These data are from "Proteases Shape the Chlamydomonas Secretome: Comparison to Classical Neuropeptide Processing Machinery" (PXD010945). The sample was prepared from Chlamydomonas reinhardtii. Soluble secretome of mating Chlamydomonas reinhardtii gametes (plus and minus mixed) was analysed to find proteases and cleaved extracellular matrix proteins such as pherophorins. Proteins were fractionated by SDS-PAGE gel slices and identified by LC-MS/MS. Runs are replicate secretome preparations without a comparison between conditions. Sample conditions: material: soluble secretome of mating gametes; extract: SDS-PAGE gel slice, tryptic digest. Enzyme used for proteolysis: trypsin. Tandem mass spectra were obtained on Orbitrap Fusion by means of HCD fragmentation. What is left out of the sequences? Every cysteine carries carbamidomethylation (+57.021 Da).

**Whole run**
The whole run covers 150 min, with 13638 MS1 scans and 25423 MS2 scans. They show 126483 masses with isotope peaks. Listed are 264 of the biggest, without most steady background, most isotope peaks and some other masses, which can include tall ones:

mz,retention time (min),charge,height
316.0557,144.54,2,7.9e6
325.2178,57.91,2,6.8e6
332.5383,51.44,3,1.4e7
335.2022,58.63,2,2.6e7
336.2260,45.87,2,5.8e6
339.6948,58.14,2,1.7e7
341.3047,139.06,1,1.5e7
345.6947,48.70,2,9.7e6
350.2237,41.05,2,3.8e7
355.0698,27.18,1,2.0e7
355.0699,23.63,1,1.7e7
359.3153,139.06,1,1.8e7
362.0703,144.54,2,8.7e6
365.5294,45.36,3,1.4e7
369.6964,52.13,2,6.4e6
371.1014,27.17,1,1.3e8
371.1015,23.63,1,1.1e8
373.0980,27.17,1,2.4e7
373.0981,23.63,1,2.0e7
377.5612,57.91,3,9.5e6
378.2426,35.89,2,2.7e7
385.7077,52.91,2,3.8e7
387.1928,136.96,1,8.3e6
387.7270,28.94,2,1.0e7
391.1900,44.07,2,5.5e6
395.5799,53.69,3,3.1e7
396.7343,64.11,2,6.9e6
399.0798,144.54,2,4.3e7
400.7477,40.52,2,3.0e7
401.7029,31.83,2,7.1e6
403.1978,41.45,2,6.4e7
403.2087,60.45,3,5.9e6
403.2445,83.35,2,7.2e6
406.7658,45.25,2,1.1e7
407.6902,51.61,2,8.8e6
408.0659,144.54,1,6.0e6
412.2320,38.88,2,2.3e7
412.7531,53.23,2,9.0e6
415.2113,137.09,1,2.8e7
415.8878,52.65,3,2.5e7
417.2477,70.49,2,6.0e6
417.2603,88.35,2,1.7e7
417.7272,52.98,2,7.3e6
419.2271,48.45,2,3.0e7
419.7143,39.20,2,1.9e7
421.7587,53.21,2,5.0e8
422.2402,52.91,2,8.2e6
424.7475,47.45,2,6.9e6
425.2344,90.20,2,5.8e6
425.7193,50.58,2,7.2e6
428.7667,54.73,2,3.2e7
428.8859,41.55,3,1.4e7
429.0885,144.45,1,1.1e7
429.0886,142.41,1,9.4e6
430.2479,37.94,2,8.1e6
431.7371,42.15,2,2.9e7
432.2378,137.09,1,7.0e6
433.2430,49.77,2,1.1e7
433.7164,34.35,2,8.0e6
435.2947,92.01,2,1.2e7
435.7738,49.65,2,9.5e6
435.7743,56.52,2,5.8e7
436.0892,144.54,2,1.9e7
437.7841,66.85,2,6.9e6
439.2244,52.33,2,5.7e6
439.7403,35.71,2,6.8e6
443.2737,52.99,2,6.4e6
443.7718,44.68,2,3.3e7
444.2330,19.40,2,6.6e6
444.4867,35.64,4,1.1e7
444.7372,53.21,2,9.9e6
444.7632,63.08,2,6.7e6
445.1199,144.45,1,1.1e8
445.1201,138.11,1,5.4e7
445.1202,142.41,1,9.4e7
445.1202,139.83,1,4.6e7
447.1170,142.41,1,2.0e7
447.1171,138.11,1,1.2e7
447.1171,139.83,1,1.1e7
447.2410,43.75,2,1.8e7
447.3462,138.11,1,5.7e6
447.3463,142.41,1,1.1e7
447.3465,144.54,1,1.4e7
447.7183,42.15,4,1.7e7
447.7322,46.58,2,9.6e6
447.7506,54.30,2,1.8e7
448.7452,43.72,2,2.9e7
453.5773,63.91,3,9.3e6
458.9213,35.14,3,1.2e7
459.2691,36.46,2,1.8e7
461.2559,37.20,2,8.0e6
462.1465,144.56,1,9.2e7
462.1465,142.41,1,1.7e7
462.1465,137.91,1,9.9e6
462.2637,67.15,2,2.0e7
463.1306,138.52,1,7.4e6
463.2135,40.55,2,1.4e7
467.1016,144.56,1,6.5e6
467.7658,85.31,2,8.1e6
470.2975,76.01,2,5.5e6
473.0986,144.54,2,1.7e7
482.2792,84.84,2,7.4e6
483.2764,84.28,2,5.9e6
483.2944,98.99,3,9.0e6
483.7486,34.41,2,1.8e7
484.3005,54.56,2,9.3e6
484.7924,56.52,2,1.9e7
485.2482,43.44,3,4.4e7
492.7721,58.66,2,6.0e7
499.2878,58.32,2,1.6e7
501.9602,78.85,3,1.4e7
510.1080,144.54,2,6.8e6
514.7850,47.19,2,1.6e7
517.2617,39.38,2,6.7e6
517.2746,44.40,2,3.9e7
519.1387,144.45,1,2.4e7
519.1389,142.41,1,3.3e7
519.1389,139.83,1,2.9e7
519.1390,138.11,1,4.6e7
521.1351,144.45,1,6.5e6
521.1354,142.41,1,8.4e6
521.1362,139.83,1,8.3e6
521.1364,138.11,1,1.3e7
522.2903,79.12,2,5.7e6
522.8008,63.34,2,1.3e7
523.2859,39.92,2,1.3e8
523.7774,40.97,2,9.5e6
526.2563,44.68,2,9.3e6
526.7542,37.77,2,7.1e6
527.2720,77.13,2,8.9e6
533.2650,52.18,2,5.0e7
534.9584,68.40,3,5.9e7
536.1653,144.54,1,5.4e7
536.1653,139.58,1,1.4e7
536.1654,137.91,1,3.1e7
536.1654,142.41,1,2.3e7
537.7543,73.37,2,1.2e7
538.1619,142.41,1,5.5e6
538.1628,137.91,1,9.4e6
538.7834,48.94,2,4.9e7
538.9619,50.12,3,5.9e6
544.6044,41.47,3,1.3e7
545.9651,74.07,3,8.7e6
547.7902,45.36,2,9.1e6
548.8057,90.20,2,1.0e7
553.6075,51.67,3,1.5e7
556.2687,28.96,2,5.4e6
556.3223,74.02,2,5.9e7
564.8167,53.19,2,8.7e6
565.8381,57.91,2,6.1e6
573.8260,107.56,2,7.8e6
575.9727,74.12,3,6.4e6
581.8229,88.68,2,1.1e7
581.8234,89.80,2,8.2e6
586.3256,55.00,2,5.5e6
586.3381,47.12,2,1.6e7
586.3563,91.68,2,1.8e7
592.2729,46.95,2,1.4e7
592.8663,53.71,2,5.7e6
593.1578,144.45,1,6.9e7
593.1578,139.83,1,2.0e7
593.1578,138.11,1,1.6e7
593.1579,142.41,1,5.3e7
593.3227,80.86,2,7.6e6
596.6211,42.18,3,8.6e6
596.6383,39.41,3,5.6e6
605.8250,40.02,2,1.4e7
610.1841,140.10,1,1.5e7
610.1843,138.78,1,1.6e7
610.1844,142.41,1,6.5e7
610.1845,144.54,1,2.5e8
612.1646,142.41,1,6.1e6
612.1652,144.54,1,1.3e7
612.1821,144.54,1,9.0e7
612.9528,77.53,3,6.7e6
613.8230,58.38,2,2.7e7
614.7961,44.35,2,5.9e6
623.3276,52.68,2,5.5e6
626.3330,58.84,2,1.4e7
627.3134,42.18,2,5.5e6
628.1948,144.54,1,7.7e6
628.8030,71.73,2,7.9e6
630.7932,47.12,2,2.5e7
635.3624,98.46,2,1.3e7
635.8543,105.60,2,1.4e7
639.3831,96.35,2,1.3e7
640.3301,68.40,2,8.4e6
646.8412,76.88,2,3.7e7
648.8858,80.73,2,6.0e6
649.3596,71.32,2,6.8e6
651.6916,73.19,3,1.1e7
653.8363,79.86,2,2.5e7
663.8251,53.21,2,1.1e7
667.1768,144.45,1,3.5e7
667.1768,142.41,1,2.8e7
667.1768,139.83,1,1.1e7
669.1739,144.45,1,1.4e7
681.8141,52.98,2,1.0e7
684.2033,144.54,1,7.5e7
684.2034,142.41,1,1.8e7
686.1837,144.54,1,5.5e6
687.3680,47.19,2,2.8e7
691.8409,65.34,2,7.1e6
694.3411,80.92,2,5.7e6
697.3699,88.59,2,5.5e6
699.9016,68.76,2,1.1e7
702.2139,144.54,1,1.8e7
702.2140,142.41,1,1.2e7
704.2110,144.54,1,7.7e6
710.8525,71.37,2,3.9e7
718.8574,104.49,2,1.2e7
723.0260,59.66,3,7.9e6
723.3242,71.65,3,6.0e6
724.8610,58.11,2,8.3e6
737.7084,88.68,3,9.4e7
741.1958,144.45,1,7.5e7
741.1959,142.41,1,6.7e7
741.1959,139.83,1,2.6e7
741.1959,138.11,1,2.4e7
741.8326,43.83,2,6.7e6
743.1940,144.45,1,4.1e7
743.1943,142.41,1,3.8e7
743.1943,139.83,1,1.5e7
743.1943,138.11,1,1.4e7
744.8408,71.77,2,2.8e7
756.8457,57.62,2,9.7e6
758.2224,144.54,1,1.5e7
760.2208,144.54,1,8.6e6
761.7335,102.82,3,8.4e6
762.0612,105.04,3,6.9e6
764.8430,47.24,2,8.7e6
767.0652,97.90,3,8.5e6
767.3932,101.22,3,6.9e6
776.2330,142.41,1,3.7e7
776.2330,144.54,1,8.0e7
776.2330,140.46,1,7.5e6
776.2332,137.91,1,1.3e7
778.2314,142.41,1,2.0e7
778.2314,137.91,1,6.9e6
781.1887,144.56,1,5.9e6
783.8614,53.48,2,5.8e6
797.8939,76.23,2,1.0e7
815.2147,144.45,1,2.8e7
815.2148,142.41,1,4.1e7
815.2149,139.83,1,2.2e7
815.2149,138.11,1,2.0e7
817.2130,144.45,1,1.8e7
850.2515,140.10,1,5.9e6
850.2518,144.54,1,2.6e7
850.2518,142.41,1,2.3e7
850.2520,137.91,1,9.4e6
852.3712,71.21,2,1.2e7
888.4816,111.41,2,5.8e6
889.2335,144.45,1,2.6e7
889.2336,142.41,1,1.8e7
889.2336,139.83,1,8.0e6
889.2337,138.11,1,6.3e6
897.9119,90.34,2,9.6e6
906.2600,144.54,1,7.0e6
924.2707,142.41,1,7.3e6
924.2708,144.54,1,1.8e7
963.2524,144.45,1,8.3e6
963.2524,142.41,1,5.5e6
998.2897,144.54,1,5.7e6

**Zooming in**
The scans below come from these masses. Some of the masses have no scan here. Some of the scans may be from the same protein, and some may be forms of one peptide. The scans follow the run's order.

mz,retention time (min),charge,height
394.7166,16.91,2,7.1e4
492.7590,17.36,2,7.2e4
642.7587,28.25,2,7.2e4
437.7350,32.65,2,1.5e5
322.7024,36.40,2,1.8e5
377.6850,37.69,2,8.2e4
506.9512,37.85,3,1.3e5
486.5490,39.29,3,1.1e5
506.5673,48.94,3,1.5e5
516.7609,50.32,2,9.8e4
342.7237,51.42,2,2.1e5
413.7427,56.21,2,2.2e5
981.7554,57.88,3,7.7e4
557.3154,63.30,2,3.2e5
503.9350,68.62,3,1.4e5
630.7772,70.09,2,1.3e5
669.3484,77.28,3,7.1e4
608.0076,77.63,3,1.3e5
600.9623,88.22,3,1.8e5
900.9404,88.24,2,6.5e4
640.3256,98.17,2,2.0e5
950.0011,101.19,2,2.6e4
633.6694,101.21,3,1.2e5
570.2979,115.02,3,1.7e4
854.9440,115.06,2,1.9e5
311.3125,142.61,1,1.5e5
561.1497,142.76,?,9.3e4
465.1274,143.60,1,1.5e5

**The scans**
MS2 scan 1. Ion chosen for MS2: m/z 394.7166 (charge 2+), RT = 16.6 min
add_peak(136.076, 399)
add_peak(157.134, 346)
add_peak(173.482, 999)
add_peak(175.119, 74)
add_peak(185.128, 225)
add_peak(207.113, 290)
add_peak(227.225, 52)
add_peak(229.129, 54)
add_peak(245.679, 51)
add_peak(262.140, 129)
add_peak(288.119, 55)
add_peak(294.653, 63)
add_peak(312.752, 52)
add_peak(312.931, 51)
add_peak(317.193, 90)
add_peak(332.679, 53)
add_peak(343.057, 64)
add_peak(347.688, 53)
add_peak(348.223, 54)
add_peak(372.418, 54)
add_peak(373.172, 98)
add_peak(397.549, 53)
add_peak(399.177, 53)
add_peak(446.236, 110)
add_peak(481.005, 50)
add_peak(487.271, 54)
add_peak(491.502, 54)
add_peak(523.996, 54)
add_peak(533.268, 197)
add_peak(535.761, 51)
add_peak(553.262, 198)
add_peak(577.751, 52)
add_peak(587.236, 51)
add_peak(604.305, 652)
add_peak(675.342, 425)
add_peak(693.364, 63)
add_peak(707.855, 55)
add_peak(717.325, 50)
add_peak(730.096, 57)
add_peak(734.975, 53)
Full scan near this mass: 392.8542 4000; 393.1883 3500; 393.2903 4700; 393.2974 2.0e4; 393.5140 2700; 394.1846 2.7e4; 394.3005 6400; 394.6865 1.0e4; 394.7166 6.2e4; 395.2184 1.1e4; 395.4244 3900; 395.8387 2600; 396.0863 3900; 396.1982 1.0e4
Matched peaks: 175.119 = y(1), 317.193 = y(3), 446.236 = y(4), 533.268 = y(5), 604.305 = y(6), 675.342 = y(7), 185.128 = b(2), 229.129 = y(2)-NH3, 157.134 = a(2), 288.119 = internal-ASE
Ranking: {"LAASEAAR": "firm"}

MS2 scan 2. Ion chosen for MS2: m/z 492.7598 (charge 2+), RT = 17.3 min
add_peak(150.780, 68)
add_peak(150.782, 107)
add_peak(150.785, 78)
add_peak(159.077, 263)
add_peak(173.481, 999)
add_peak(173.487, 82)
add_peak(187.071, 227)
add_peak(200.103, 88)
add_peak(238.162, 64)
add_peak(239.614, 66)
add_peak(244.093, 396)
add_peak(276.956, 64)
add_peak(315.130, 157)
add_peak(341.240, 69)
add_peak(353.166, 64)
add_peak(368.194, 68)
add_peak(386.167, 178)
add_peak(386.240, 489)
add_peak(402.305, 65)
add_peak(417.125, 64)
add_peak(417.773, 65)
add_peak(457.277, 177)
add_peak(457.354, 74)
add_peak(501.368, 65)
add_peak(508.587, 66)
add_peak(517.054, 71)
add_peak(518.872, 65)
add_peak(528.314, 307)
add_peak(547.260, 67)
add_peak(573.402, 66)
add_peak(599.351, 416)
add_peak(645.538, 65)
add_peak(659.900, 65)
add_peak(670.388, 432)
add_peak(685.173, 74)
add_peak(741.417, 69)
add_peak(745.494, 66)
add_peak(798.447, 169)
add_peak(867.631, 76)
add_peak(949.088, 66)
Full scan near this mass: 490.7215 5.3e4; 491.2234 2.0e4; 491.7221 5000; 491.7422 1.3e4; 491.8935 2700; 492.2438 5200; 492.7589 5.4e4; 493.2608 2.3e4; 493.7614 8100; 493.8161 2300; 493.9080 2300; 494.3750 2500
Matched peaks: 386.240 = y(4), 457.277 = y(5), 528.314 = y(6), 599.351 = y(7), 670.388 = y(8), 798.447 = y(10), 187.071 = b(2), 244.093 = b(3), 315.130 = b(4), 386.167 = b(5), 159.077 = a(2), 200.103 = internal-AGA
Ranking: {"DAGAAAAAPAAK": "firm"}

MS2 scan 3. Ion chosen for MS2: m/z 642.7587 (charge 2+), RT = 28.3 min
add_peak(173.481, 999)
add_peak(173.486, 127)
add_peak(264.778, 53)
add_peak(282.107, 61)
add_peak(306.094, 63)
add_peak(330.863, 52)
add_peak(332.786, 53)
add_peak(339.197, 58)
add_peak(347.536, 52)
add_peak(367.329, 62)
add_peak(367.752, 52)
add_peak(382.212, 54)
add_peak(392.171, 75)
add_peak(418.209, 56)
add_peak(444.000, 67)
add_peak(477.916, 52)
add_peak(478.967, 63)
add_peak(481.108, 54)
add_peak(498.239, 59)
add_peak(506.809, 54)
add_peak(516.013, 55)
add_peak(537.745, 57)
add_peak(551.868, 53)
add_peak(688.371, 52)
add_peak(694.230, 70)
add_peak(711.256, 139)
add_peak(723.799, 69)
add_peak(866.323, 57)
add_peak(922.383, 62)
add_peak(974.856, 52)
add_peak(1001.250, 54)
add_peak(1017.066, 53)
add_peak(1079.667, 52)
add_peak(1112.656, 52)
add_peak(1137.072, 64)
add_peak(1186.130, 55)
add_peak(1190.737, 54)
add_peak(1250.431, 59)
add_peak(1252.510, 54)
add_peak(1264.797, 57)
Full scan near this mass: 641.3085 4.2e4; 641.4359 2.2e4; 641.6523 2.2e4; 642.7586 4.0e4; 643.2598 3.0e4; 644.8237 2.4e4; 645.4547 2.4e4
Matched peaks: 392.171 = y(3), 711.256 = y(6), 694.230 = y(6)-NH3, 922.383 = y(8)-CH4SO, 282.107 = b(3)-NH3
Ranking: {"SPNFQGM[Oxidation]DCGR": "tentative"}

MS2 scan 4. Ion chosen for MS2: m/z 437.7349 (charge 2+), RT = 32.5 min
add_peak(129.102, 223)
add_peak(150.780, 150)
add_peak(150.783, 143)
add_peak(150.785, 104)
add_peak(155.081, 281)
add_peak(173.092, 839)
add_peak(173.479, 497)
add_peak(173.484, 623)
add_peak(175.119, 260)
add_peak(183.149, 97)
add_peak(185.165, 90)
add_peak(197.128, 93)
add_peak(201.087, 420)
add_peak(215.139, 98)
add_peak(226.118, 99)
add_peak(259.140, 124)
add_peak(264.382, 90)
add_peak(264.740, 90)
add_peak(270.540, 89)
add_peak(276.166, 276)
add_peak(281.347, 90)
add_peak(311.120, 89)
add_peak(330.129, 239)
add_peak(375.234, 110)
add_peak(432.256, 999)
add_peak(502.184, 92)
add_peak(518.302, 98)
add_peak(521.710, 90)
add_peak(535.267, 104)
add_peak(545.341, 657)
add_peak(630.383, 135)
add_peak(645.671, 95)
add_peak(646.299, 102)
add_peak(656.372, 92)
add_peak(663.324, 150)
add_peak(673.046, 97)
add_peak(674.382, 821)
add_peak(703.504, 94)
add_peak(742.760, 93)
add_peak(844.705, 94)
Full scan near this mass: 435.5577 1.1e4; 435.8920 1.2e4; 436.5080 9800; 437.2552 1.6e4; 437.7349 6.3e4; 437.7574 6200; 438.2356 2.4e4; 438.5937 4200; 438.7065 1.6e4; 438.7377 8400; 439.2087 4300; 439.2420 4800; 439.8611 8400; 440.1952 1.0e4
Matched peaks: 175.119 = y(1), 276.166 = y(2), 375.234 = y(3), 432.256 = y(4), 545.341 = y(5), 674.382 = y(6), 201.087 = b(2), 330.129 = b(3), 259.140 = y(2)-NH3, 656.372 = y(6)-H2O, 173.092 = a(2)
Ranking: {"AEELGVTR": "firm"}

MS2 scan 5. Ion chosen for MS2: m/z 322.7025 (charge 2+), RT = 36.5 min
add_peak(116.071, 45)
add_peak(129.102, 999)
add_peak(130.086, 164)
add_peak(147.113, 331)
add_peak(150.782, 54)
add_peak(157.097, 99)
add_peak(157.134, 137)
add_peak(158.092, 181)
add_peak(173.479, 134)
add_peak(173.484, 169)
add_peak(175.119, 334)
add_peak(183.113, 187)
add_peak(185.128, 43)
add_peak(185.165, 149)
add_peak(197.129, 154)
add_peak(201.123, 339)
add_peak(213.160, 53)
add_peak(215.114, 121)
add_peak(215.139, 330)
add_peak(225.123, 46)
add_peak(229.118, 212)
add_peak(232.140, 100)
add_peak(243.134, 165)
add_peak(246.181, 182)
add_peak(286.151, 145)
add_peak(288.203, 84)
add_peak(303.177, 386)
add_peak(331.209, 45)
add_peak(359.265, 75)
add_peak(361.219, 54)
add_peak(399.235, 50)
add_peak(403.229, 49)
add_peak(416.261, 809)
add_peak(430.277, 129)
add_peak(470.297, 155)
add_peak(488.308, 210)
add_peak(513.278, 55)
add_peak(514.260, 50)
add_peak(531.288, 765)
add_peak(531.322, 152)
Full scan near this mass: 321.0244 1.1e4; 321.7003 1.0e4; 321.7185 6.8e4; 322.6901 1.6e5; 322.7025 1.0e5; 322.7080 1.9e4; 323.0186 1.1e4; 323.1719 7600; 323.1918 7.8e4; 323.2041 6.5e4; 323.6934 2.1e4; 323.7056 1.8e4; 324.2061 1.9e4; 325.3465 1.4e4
Matched peaks: nothing assigned
Ranking: no confident match

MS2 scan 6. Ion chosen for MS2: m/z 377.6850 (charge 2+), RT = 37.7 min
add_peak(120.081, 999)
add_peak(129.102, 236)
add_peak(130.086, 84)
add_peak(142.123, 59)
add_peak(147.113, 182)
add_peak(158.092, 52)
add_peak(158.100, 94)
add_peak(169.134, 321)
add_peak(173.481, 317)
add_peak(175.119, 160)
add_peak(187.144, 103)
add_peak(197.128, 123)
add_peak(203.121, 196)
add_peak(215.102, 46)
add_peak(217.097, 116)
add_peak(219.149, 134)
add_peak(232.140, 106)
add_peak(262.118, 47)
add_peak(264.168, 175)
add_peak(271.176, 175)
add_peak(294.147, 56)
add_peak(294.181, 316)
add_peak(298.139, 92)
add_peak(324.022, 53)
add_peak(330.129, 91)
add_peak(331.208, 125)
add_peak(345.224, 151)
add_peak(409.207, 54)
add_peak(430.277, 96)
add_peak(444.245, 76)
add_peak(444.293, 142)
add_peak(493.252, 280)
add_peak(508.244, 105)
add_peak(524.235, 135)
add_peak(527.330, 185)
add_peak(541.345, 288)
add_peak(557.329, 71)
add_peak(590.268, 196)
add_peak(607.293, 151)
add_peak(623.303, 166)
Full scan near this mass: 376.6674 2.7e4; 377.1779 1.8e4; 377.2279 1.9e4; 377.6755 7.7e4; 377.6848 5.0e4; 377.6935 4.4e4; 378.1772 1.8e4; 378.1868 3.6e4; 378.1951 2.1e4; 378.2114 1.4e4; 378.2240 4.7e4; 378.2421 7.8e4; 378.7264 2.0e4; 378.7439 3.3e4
Matched peaks: 175.119 = y(1), 232.140 = y(2), 493.252 = y(5), 607.293 = y(6), 262.118 = b(2), 158.092 = y(1)-NH3, 590.268 = y(6)-NH3, 120.081 = F immonium
Ranking: {"FNGGFGR": "fair"}

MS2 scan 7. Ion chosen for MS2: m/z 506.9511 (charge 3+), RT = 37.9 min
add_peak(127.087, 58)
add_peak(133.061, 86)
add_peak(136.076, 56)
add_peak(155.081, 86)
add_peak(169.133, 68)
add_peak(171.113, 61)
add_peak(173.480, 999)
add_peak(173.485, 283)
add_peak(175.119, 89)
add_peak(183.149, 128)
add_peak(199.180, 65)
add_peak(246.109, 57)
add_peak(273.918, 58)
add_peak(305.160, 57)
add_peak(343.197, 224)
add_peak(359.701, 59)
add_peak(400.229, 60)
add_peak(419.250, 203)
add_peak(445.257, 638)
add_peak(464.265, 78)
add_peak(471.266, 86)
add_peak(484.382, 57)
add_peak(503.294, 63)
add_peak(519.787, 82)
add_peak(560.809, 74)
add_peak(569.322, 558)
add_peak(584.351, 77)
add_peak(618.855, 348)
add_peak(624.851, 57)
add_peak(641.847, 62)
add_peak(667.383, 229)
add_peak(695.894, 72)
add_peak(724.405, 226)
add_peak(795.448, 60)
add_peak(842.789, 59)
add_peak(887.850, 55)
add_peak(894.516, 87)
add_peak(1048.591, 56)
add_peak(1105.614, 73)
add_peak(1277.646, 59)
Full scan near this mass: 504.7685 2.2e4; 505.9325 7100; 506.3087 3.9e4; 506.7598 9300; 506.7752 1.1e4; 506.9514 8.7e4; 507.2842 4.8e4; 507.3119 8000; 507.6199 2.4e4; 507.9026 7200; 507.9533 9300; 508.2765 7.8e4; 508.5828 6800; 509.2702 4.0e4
Matched peaks: 133.061 = y(1), 343.197 = y(3), 519.787 = y(9)++, 569.322 = y(10)++, 618.855 = y(11)++, 667.383 = y(12)++, 445.257 = y(12)+++, 695.894 = y(13)++, 464.265 = y(13)+++, 724.405 = y(14)++, 560.809 = y(10)-NH3++
Ranking: {"AGGPVVRPQEGKPIN": "firm"}

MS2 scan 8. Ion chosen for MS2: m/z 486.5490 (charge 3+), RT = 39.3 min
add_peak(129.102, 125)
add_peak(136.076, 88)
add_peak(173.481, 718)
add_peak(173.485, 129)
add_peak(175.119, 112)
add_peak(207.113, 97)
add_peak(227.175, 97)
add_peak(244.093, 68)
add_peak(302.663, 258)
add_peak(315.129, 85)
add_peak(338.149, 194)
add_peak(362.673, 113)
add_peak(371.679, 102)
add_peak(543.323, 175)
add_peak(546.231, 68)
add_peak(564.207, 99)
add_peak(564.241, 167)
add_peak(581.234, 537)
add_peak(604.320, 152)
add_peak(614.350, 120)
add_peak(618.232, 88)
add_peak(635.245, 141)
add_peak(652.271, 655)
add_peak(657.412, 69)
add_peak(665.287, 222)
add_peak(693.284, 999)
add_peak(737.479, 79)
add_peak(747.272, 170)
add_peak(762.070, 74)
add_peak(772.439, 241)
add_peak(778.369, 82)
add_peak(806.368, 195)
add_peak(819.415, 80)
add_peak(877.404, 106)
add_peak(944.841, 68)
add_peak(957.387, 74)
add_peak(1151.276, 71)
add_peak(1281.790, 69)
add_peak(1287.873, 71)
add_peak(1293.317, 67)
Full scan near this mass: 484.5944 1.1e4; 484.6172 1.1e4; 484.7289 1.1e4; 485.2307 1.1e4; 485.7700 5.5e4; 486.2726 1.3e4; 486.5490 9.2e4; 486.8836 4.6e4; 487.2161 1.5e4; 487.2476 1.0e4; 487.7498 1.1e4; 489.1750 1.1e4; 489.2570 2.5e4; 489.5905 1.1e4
Matched peaks: nothing assigned
Ranking: none found

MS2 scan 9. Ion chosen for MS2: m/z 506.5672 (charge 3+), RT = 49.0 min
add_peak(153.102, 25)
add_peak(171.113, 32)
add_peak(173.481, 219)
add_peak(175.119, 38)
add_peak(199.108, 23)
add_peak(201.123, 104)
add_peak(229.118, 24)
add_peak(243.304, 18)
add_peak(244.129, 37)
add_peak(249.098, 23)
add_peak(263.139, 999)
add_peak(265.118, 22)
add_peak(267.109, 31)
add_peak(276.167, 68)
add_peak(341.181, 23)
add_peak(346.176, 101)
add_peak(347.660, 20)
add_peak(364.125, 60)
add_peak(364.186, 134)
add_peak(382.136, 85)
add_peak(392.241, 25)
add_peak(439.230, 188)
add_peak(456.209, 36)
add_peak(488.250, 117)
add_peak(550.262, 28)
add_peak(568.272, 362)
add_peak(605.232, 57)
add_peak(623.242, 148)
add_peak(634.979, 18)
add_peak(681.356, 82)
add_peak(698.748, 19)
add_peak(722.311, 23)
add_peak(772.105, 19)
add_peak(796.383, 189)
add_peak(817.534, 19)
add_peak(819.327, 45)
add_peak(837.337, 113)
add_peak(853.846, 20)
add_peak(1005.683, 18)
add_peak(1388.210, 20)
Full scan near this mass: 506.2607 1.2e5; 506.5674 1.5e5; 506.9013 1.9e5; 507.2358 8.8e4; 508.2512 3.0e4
Matched peaks: 175.119 = y(1), 276.167 = y(2), 439.230 = y(3), 568.272 = y(4), 681.356 = y(5), 341.181 = y(5)++, 796.383 = y(6), 267.109 = b(2), 382.136 = b(3), 623.242 = b(6), 722.311 = b(7), 837.337 = b(8), 550.262 = y(4)-H2O, 249.098 = b(2)-H2O, 364.125 = b(3)-H2O, 605.232 = b(6)-H2O, 819.327 = b(8)-H2O, 201.123 = internal-DI-CO, 229.118 = internal-DI, 244.129 = internal-SGV, 265.118 = internal-YT, 456.209 = internal-PSGVD
Ranking: {"EHDPSGVDIEYTR": "firm"}

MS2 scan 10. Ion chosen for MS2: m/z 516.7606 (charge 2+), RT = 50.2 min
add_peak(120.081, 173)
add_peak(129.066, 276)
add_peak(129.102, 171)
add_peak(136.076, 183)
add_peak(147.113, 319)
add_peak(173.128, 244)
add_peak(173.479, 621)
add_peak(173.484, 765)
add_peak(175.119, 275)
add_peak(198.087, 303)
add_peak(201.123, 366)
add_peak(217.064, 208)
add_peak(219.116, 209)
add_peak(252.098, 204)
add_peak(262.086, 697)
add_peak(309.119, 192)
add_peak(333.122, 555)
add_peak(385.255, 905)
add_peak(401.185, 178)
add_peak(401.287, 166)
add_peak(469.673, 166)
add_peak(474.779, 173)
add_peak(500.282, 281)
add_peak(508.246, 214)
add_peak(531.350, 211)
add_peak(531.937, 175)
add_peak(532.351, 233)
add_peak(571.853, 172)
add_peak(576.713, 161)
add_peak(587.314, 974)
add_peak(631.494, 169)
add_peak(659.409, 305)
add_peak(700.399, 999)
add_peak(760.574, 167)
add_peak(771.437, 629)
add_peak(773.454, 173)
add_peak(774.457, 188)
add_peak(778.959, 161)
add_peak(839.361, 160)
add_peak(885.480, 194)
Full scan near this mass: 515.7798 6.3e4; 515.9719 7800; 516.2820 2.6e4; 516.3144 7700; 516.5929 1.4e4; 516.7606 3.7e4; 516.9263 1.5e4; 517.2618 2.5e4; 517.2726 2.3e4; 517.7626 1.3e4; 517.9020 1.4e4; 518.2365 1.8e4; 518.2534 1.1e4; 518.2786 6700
Matched peaks: 175.119 = y(1), 385.255 = y(3), 500.282 = y(4), 587.314 = y(5), 700.399 = y(6), 771.437 = y(7), 885.480 = y(8), 262.086 = b(2), 333.122 = b(3), 198.087 = b(2)-CH4SO, 508.246 = precursor-NH3++, 173.128 = internal-LS-CO, 201.123 = internal-LS
Ranking: {"M[Oxidation]NALSDPIR": "firm"}

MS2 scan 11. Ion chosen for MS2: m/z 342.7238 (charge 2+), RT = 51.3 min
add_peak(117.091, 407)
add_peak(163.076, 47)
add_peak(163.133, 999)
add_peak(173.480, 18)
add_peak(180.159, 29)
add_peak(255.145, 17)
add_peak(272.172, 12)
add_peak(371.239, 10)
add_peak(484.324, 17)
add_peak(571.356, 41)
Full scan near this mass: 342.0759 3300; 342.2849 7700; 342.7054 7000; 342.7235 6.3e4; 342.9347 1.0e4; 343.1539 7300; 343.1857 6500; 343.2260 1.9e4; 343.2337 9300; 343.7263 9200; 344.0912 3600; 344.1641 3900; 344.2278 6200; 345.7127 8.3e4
Matched peaks: nothing assigned
Ranking: unassigned

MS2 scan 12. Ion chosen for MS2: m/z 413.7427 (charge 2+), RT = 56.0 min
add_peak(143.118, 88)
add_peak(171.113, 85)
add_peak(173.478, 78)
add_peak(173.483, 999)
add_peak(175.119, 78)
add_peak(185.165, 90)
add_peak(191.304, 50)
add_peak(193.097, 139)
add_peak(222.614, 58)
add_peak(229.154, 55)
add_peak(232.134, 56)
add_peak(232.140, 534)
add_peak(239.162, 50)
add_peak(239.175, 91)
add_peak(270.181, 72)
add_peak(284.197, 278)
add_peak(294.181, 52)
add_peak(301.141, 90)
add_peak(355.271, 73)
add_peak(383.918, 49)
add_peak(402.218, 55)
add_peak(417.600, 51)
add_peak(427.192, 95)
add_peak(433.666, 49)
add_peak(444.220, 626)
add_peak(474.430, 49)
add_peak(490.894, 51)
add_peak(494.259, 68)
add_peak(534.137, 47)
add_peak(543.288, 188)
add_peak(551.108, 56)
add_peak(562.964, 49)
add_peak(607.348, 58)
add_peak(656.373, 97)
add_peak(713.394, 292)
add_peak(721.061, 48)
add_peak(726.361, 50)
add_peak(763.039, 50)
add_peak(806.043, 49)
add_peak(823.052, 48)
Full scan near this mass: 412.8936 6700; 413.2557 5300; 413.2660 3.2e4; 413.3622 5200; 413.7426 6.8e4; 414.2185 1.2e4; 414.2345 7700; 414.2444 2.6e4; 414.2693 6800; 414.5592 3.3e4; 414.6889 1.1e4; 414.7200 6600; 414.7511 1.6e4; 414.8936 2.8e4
Matched peaks: 175.119 = y(1), 232.140 = y(2), 444.220 = y(4), 222.614 = y(4)++, 543.288 = y(5), 656.373 = y(6), 713.394 = y(7), 171.113 = b(2), 284.197 = b(3), 427.192 = y(4)-NH3, 143.118 = a(2), 270.181 = internal-GLV
Ranking: {"LGLVPDGR": "firm"}

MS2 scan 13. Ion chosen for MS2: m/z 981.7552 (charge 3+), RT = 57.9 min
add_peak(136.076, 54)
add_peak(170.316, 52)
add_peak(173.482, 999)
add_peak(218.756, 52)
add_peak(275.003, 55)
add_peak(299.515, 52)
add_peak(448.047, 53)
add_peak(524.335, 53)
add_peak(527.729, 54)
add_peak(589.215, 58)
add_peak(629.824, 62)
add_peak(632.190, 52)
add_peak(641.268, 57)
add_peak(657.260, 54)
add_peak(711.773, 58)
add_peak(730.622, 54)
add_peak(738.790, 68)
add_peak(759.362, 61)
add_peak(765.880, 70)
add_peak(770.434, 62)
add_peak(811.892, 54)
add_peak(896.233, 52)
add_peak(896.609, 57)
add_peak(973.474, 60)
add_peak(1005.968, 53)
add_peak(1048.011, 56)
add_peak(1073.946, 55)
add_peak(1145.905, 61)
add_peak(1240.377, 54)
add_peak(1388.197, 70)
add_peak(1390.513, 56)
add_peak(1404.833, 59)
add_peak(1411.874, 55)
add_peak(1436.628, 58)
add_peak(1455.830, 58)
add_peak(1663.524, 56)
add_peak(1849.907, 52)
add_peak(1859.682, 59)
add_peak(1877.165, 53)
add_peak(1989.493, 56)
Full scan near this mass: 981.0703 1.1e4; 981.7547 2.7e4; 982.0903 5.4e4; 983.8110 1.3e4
Matched peaks: 759.362 = y(8), 657.260 = b(12)++, 738.790 = b(13)++, 136.076 = Y immonium
Ranking: {"VEEVHSTGDEDDYVYSATADGSGPAQDK picked at isotope +1": "tentative"}

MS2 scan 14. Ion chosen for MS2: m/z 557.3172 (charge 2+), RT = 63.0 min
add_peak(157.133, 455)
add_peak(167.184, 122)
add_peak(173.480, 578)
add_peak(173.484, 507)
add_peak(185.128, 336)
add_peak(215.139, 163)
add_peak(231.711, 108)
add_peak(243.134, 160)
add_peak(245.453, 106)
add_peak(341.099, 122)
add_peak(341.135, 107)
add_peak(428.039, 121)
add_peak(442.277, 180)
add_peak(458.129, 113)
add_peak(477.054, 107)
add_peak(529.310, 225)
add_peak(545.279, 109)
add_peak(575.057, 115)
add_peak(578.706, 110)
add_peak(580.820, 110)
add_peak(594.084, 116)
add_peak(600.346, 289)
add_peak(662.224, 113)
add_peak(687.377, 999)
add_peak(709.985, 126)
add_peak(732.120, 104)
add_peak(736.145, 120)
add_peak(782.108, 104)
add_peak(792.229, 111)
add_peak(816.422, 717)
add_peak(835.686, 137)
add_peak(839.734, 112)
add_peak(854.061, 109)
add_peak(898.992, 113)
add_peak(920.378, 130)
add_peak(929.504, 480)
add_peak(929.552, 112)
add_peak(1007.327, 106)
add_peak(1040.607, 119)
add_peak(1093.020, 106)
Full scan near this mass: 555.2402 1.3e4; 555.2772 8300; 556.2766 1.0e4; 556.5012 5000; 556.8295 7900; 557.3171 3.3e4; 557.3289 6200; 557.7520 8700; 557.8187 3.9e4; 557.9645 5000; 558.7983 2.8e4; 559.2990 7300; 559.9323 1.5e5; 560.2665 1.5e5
Matched peaks: 442.277 = y(4), 529.310 = y(5), 600.346 = y(6), 687.377 = y(7), 816.422 = y(8), 929.504 = y(9), 185.128 = b(2), 157.133 = a(2), 215.139 = internal-LE-CO, 243.134 = internal-LE
Ranking: {"ALLESASPGLR": "firm"}

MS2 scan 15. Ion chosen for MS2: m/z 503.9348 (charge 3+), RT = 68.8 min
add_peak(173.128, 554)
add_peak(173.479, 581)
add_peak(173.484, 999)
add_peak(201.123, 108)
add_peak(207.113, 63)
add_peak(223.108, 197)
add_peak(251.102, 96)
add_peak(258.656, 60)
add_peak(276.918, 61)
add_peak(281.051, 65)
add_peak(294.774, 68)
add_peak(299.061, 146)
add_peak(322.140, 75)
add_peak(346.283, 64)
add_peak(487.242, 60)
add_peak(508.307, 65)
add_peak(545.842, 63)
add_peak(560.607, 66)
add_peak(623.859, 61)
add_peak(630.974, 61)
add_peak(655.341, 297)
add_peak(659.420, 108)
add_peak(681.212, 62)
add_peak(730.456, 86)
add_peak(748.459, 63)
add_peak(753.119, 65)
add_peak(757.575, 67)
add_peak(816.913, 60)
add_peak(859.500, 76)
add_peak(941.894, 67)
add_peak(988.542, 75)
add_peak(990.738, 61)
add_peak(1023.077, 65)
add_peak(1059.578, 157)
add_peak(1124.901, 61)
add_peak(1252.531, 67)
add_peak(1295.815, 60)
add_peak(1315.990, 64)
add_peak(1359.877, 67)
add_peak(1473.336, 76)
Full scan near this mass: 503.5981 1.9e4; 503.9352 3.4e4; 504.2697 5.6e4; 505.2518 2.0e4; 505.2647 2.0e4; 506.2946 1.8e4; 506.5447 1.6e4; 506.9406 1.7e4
Matched peaks: 659.420 = y(6), 730.456 = y(7), 859.500 = y(8), 988.542 = y(9), 1059.578 = y(10), 655.341 = y(12)++, 201.123 = b(2), 173.128 = a(2), 322.140 = internal-SYA
Ranking: {"TVSYAEEATAALKR": "good"}

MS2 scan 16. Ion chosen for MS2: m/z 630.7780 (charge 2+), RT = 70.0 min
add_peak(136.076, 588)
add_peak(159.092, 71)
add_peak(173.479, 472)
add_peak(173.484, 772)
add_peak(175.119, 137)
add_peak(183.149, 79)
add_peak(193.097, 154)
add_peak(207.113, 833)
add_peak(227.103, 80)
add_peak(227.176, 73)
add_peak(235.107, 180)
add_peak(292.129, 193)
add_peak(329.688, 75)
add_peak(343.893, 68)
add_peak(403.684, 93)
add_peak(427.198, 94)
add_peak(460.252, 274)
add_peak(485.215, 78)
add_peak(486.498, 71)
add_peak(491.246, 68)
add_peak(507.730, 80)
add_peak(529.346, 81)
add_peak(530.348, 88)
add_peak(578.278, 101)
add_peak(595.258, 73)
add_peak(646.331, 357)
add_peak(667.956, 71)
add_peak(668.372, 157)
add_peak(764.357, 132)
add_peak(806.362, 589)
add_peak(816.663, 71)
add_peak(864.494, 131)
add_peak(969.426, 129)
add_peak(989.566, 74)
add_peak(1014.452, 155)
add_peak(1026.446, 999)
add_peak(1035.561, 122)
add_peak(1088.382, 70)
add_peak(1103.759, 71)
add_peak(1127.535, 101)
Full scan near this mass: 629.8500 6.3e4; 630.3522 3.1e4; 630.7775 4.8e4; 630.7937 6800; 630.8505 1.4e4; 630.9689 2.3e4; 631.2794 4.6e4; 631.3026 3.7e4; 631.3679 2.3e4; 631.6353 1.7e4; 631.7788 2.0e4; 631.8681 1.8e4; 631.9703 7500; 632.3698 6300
Matched peaks: 175.119 = y(1), 460.252 = y(4), 646.331 = y(5), 806.362 = y(6), 403.684 = y(6)++, 969.426 = y(7), 485.215 = y(7)++, 1026.446 = y(8), 595.258 = y(9)++, 235.107 = b(2), 292.129 = b(3), 207.113 = a(2), 136.076 = Y immonium, 159.092 = W immonium
Ranking: {"AYGYCWGVER": "firm"}

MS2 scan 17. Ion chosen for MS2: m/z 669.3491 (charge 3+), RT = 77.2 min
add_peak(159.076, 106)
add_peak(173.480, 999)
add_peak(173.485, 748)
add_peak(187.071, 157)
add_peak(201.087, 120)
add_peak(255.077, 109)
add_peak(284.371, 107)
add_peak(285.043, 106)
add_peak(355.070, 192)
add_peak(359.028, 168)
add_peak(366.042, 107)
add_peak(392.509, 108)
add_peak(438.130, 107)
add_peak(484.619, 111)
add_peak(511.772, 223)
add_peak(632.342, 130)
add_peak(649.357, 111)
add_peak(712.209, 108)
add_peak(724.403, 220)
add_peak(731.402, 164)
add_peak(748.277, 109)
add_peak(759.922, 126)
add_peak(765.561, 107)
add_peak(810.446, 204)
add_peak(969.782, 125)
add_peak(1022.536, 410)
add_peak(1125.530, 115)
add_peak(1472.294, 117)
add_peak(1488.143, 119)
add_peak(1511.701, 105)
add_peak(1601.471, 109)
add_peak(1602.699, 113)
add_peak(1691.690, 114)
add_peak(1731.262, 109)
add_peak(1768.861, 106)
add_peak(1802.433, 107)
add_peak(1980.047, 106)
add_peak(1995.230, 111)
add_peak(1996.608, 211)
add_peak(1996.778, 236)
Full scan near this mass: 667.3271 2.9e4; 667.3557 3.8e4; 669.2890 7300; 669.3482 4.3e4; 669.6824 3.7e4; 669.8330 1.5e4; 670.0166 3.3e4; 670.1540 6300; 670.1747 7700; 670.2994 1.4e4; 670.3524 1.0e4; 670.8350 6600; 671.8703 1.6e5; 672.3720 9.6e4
Matched peaks: 632.342 = y(6), 731.402 = y(7), 1022.536 = y(10), 511.772 = y(10)++, 724.403 = y(14)++, 759.922 = y(15)++, 810.446 = y(16)++, 187.071 = b(2), 159.076 = a(2)
Ranking: {"ADAETALALQPGHVDATGLR": "good"}

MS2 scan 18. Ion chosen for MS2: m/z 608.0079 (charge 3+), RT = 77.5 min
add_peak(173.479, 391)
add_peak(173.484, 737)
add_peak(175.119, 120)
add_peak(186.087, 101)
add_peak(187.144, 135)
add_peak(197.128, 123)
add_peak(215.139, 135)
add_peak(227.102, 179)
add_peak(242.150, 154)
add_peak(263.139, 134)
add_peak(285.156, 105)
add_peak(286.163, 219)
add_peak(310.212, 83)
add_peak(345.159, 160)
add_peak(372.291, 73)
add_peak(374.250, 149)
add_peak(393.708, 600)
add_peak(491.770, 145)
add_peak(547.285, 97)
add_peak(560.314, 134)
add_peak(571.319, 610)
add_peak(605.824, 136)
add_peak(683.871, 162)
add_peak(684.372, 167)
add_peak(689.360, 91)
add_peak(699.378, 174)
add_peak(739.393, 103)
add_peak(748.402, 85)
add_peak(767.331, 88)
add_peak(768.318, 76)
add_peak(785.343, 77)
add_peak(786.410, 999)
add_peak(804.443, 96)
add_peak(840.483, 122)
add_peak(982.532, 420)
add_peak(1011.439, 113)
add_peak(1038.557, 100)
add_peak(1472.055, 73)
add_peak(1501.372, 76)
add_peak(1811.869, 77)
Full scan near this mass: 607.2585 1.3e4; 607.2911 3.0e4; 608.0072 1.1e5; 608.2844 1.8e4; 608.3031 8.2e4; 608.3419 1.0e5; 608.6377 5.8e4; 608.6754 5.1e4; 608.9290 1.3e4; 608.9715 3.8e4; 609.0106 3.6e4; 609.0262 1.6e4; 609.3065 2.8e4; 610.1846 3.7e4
Matched peaks: 175.119 = y(1), 374.250 = y(3), 560.314 = y(5), 689.360 = y(6), 786.410 = y(7), 393.708 = y(7)++, 982.532 = y(9), 491.770 = y(9)++, 605.824 = y(11)++, 683.871 = y(13)++, 804.443 = y(15)++, 215.139 = b(2), 840.483 = b(8), 547.285 = y(10)-H2O++, 197.128 = b(2)-H2O, 310.212 = b(3)-H2O, 187.144 = a(2), 227.102 = internal-EP, 242.150 = internal-LQ, 285.156 = internal-QGV, 684.372 = y(13)++ isotope
Ranking: {"LTLQGVVEPVPEADKAR": "firm"}
Another precursor seems to contribute: ANAQADDVPELQPLADR (3+), giving 186.087 = b(2), 571.319 = y(5), 699.378 = y(6), 785.343 = b(8), 1011.439 = b(10), 1038.557 = y(9)

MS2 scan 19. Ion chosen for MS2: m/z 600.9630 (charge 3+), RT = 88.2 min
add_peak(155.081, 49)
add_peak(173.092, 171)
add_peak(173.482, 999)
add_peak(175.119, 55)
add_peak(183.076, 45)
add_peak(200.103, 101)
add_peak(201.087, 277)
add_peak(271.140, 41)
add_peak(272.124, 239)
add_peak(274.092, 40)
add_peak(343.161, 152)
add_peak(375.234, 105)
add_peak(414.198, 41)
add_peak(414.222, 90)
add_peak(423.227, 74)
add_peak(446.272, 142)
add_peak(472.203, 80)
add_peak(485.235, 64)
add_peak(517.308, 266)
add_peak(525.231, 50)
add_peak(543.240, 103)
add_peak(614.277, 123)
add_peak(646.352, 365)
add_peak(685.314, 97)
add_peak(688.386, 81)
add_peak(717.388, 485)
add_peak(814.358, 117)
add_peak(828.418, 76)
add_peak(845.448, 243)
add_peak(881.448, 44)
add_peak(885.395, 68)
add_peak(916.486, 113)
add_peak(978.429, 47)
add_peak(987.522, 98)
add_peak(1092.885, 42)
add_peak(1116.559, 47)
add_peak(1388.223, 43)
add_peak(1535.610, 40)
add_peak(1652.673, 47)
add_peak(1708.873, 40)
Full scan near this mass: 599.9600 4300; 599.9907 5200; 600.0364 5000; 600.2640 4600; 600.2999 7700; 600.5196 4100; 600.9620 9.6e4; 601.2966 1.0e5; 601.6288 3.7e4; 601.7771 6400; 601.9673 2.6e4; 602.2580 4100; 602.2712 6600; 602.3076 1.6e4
Matched peaks: 175.119 = y(1), 375.234 = y(3), 446.272 = y(4), 517.308 = y(5), 646.352 = y(6), 717.388 = y(7), 845.448 = y(8), 423.227 = y(8)++, 916.486 = y(9), 987.522 = y(10), 1116.559 = y(11), 201.087 = b(2), 272.124 = b(3), 343.161 = b(4), 472.203 = b(5), 543.240 = b(6), 614.277 = b(7), 685.314 = b(8), 814.358 = b(9), 885.395 = b(10), 828.418 = y(8)-NH3, 414.222 = y(8)-H2O++, 183.076 = b(2)-H2O, 525.231 = b(6)-H2O, 173.092 = a(2), 200.103 = internal-AQ, 271.140 = internal-AAQ
Ranking: {"AEAAEAAAEAAQAEAASLR": "firm"}

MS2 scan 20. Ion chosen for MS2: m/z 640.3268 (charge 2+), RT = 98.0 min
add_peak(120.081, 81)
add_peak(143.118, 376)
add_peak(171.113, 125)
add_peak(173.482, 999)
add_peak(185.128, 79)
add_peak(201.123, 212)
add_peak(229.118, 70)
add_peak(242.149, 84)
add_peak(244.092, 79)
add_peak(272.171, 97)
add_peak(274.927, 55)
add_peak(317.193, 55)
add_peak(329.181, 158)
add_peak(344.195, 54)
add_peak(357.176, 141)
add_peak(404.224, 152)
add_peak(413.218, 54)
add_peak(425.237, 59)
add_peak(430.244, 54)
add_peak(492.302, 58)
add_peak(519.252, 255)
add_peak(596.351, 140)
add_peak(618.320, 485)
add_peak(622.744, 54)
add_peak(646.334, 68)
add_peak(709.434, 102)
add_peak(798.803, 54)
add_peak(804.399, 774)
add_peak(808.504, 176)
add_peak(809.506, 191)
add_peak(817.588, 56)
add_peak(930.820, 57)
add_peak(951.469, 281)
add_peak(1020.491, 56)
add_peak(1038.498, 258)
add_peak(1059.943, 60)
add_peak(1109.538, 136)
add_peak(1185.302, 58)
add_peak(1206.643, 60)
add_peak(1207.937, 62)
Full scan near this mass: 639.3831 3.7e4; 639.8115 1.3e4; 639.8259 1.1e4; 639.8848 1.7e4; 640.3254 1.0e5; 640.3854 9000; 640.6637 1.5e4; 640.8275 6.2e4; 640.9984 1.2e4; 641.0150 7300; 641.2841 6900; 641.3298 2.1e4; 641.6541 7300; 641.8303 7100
Matched peaks: 317.193 = y(3), 404.224 = y(4), 519.252 = y(5), 618.320 = y(6), 804.399 = y(7), 951.469 = y(8), 1038.498 = y(9), 1109.538 = y(10), 171.113 = b(2), 242.149 = b(3), 329.181 = b(4), 1020.491 = y(9)-H2O, 143.118 = a(2), 185.128 = internal-LA, 120.081 = F immonium
Ranking: {"GLASFWVDSAAR": "firm"}

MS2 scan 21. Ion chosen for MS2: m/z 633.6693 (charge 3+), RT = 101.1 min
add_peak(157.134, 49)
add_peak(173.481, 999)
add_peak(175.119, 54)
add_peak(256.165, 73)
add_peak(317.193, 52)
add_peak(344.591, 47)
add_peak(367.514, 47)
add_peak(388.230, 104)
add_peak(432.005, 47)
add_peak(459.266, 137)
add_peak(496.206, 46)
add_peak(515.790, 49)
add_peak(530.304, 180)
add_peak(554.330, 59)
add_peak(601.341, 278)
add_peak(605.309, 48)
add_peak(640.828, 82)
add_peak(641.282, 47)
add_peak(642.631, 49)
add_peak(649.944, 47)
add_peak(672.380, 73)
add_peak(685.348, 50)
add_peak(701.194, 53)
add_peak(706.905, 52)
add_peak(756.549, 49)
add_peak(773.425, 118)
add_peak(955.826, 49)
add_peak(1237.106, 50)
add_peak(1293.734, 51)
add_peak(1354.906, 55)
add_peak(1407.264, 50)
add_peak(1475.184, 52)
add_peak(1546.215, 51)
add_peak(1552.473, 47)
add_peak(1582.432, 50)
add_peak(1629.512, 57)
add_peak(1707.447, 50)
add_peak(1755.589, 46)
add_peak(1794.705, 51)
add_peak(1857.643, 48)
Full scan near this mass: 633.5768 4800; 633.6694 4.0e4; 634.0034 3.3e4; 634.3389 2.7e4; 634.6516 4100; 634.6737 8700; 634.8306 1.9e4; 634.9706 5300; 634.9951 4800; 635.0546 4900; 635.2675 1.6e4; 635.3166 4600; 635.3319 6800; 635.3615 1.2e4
Matched peaks: 175.119 = y(1), 317.193 = y(3), 388.230 = y(4), 459.266 = y(5), 530.304 = y(6), 601.341 = y(7), 672.380 = y(8), 773.425 = y(9), 256.165 = b(3), 554.330 = b(6), 157.134 = a(2)
Ranking: {"LAAVQAAATEAETAAAAAAAR": "firm"}

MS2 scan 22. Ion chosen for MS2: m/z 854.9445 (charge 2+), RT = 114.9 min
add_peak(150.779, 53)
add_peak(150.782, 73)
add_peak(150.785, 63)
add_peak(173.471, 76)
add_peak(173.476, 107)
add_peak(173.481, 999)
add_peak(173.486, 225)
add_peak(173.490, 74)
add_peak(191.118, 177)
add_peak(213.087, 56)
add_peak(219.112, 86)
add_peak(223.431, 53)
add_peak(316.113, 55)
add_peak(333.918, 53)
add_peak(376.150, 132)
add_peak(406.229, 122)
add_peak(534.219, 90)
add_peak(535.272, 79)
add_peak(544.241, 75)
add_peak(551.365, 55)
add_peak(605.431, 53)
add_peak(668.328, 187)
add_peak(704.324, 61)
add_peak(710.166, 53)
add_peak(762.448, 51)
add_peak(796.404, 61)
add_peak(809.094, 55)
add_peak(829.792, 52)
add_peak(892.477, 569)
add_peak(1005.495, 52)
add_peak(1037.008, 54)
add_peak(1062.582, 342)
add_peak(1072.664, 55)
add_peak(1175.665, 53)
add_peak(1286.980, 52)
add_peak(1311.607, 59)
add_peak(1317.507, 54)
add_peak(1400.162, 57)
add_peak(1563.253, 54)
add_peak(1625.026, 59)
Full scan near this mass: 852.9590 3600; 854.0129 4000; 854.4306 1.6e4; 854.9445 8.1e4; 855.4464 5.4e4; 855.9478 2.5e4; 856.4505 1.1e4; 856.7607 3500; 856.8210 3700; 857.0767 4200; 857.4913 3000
Matched peaks: 406.229 = y(4), 535.272 = y(5), 892.477 = y(8), 1062.582 = y(10), 1175.665 = y(11), 219.112 = b(2), 534.219 = b(5), 704.324 = b(7), 191.118 = a(2), 316.113 = internal-ADE
Ranking: {"AFADEIGIPFLETSAK": "good"}

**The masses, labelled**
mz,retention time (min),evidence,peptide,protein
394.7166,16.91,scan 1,LAASEAAR,Uncharacterized protein (A0A2K3D465)
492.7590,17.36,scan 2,DAGAAAAAPAAK,tRNA-binding domain-containing protein (A0A2K3DVD7)
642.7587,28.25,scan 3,SPNFQGM[Oxidation]DCGR (uncertain),"DUF2470 domain-containing protein (A8I247), if the peptide is right"
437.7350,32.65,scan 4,AEELGVTR,PDZ domain-containing protein (A8JB36)
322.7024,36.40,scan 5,unlabelled,-
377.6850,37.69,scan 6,FNGGFGR (uncertain),"DUF2470 domain-containing protein (A8I247), if the peptide is right"
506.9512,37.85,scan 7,AGGPVVRPQEGKPIN,YPTC1
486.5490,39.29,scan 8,unlabelled,-
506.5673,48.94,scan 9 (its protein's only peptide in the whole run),EHDPSGVDIEYTR,Isochorismatase-like domain-containing protein (A8J3J7) (rests on one peptide)
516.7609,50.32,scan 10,M[Oxidation]NALSDPIR,PDZ domain-containing protein (A8JB36)
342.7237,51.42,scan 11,unlabelled,-
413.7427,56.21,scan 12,LGLVPDGR,PDZ domain-containing protein (A8JB36)
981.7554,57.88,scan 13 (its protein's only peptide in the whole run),VEEVHSTGDEDDYVYSATADGSGPAQDK picked at isotope +1 (uncertain),"Activator of Hsp90 ATPase AHSA1-like N-terminal domain-containing protein (A0A2K3DG66), if the peptide is right (rests on one peptide)"
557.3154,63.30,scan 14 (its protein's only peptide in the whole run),ALLESASPGLR,TIR domain-containing protein (A0A2K3D753) (rests on one peptide)
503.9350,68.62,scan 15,TVSYAEEATAALKR,Uncharacterized protein (A0A2K3D465)
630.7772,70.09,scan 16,AYGYCWGVER,4-hydroxy-3-methylbut-2-enyl diphosphate reductase (A8JEV9)
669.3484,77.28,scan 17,ADAETALALQPGHVDATGLR,RNA-polymerase II-associated protein 3-like C-terminal domain-containing protein (A0A2K3D5T6)
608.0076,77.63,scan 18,LTLQGVVEPVPEADKAR,DUF2470 domain-containing protein (A8I247)
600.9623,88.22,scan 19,AEAAEAAAEAAQAEAASLR,Uncharacterized protein (A0A2K3D465)
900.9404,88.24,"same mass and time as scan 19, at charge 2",AEAAEAAAEAAQAEAASLR,Uncharacterized protein (A0A2K3D465)
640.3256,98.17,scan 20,GLASFWVDSAAR,4-hydroxy-3-methylbut-2-enyl diphosphate reductase (A8JEV9)
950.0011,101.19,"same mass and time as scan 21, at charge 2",LAAVQAAATEAETAAAAAAAR,Uncharacterized protein (A0A2K3D465)
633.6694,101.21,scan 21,LAAVQAAATEAETAAAAAAAR,Uncharacterized protein (A0A2K3D465)
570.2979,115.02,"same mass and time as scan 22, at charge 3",AFADEIGIPFLETSAK,YPTC1
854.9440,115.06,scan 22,AFADEIGIPFLETSAK,YPTC1
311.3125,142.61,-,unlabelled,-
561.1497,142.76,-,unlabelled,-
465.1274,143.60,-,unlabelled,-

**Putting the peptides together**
- Scans 1, 15, 19 and 21: 4 peptides of Uncharacterized protein (CHLRE_12g522800v5, A0A2K3D465). These scans cover residues 186-204, 207-214, 263-283 and 357-370 of its 451 residues.
- Scans 4, 10 and 12: 3 peptides of PDZ domain-containing protein (CHLRE_16g668600v5, A8JB36). These scans cover residues 85-92, 107-114 and 118-126 of its 322 residues.
- Scans 7 and 22: 2 peptides of GTP-binding protein YPTC1 (YPTC1, Q39571). These scans cover residues 138-153 and 182-196 of its 203 residues.
- Scans 16 and 20: 2 peptides of 4-hydroxy-3-methylbut-2-enyl diphosphate reductase (CHLRE_08g372950v5, A8JEV9). These scans cover residues 106-115 and 376-387 of its 465 residues.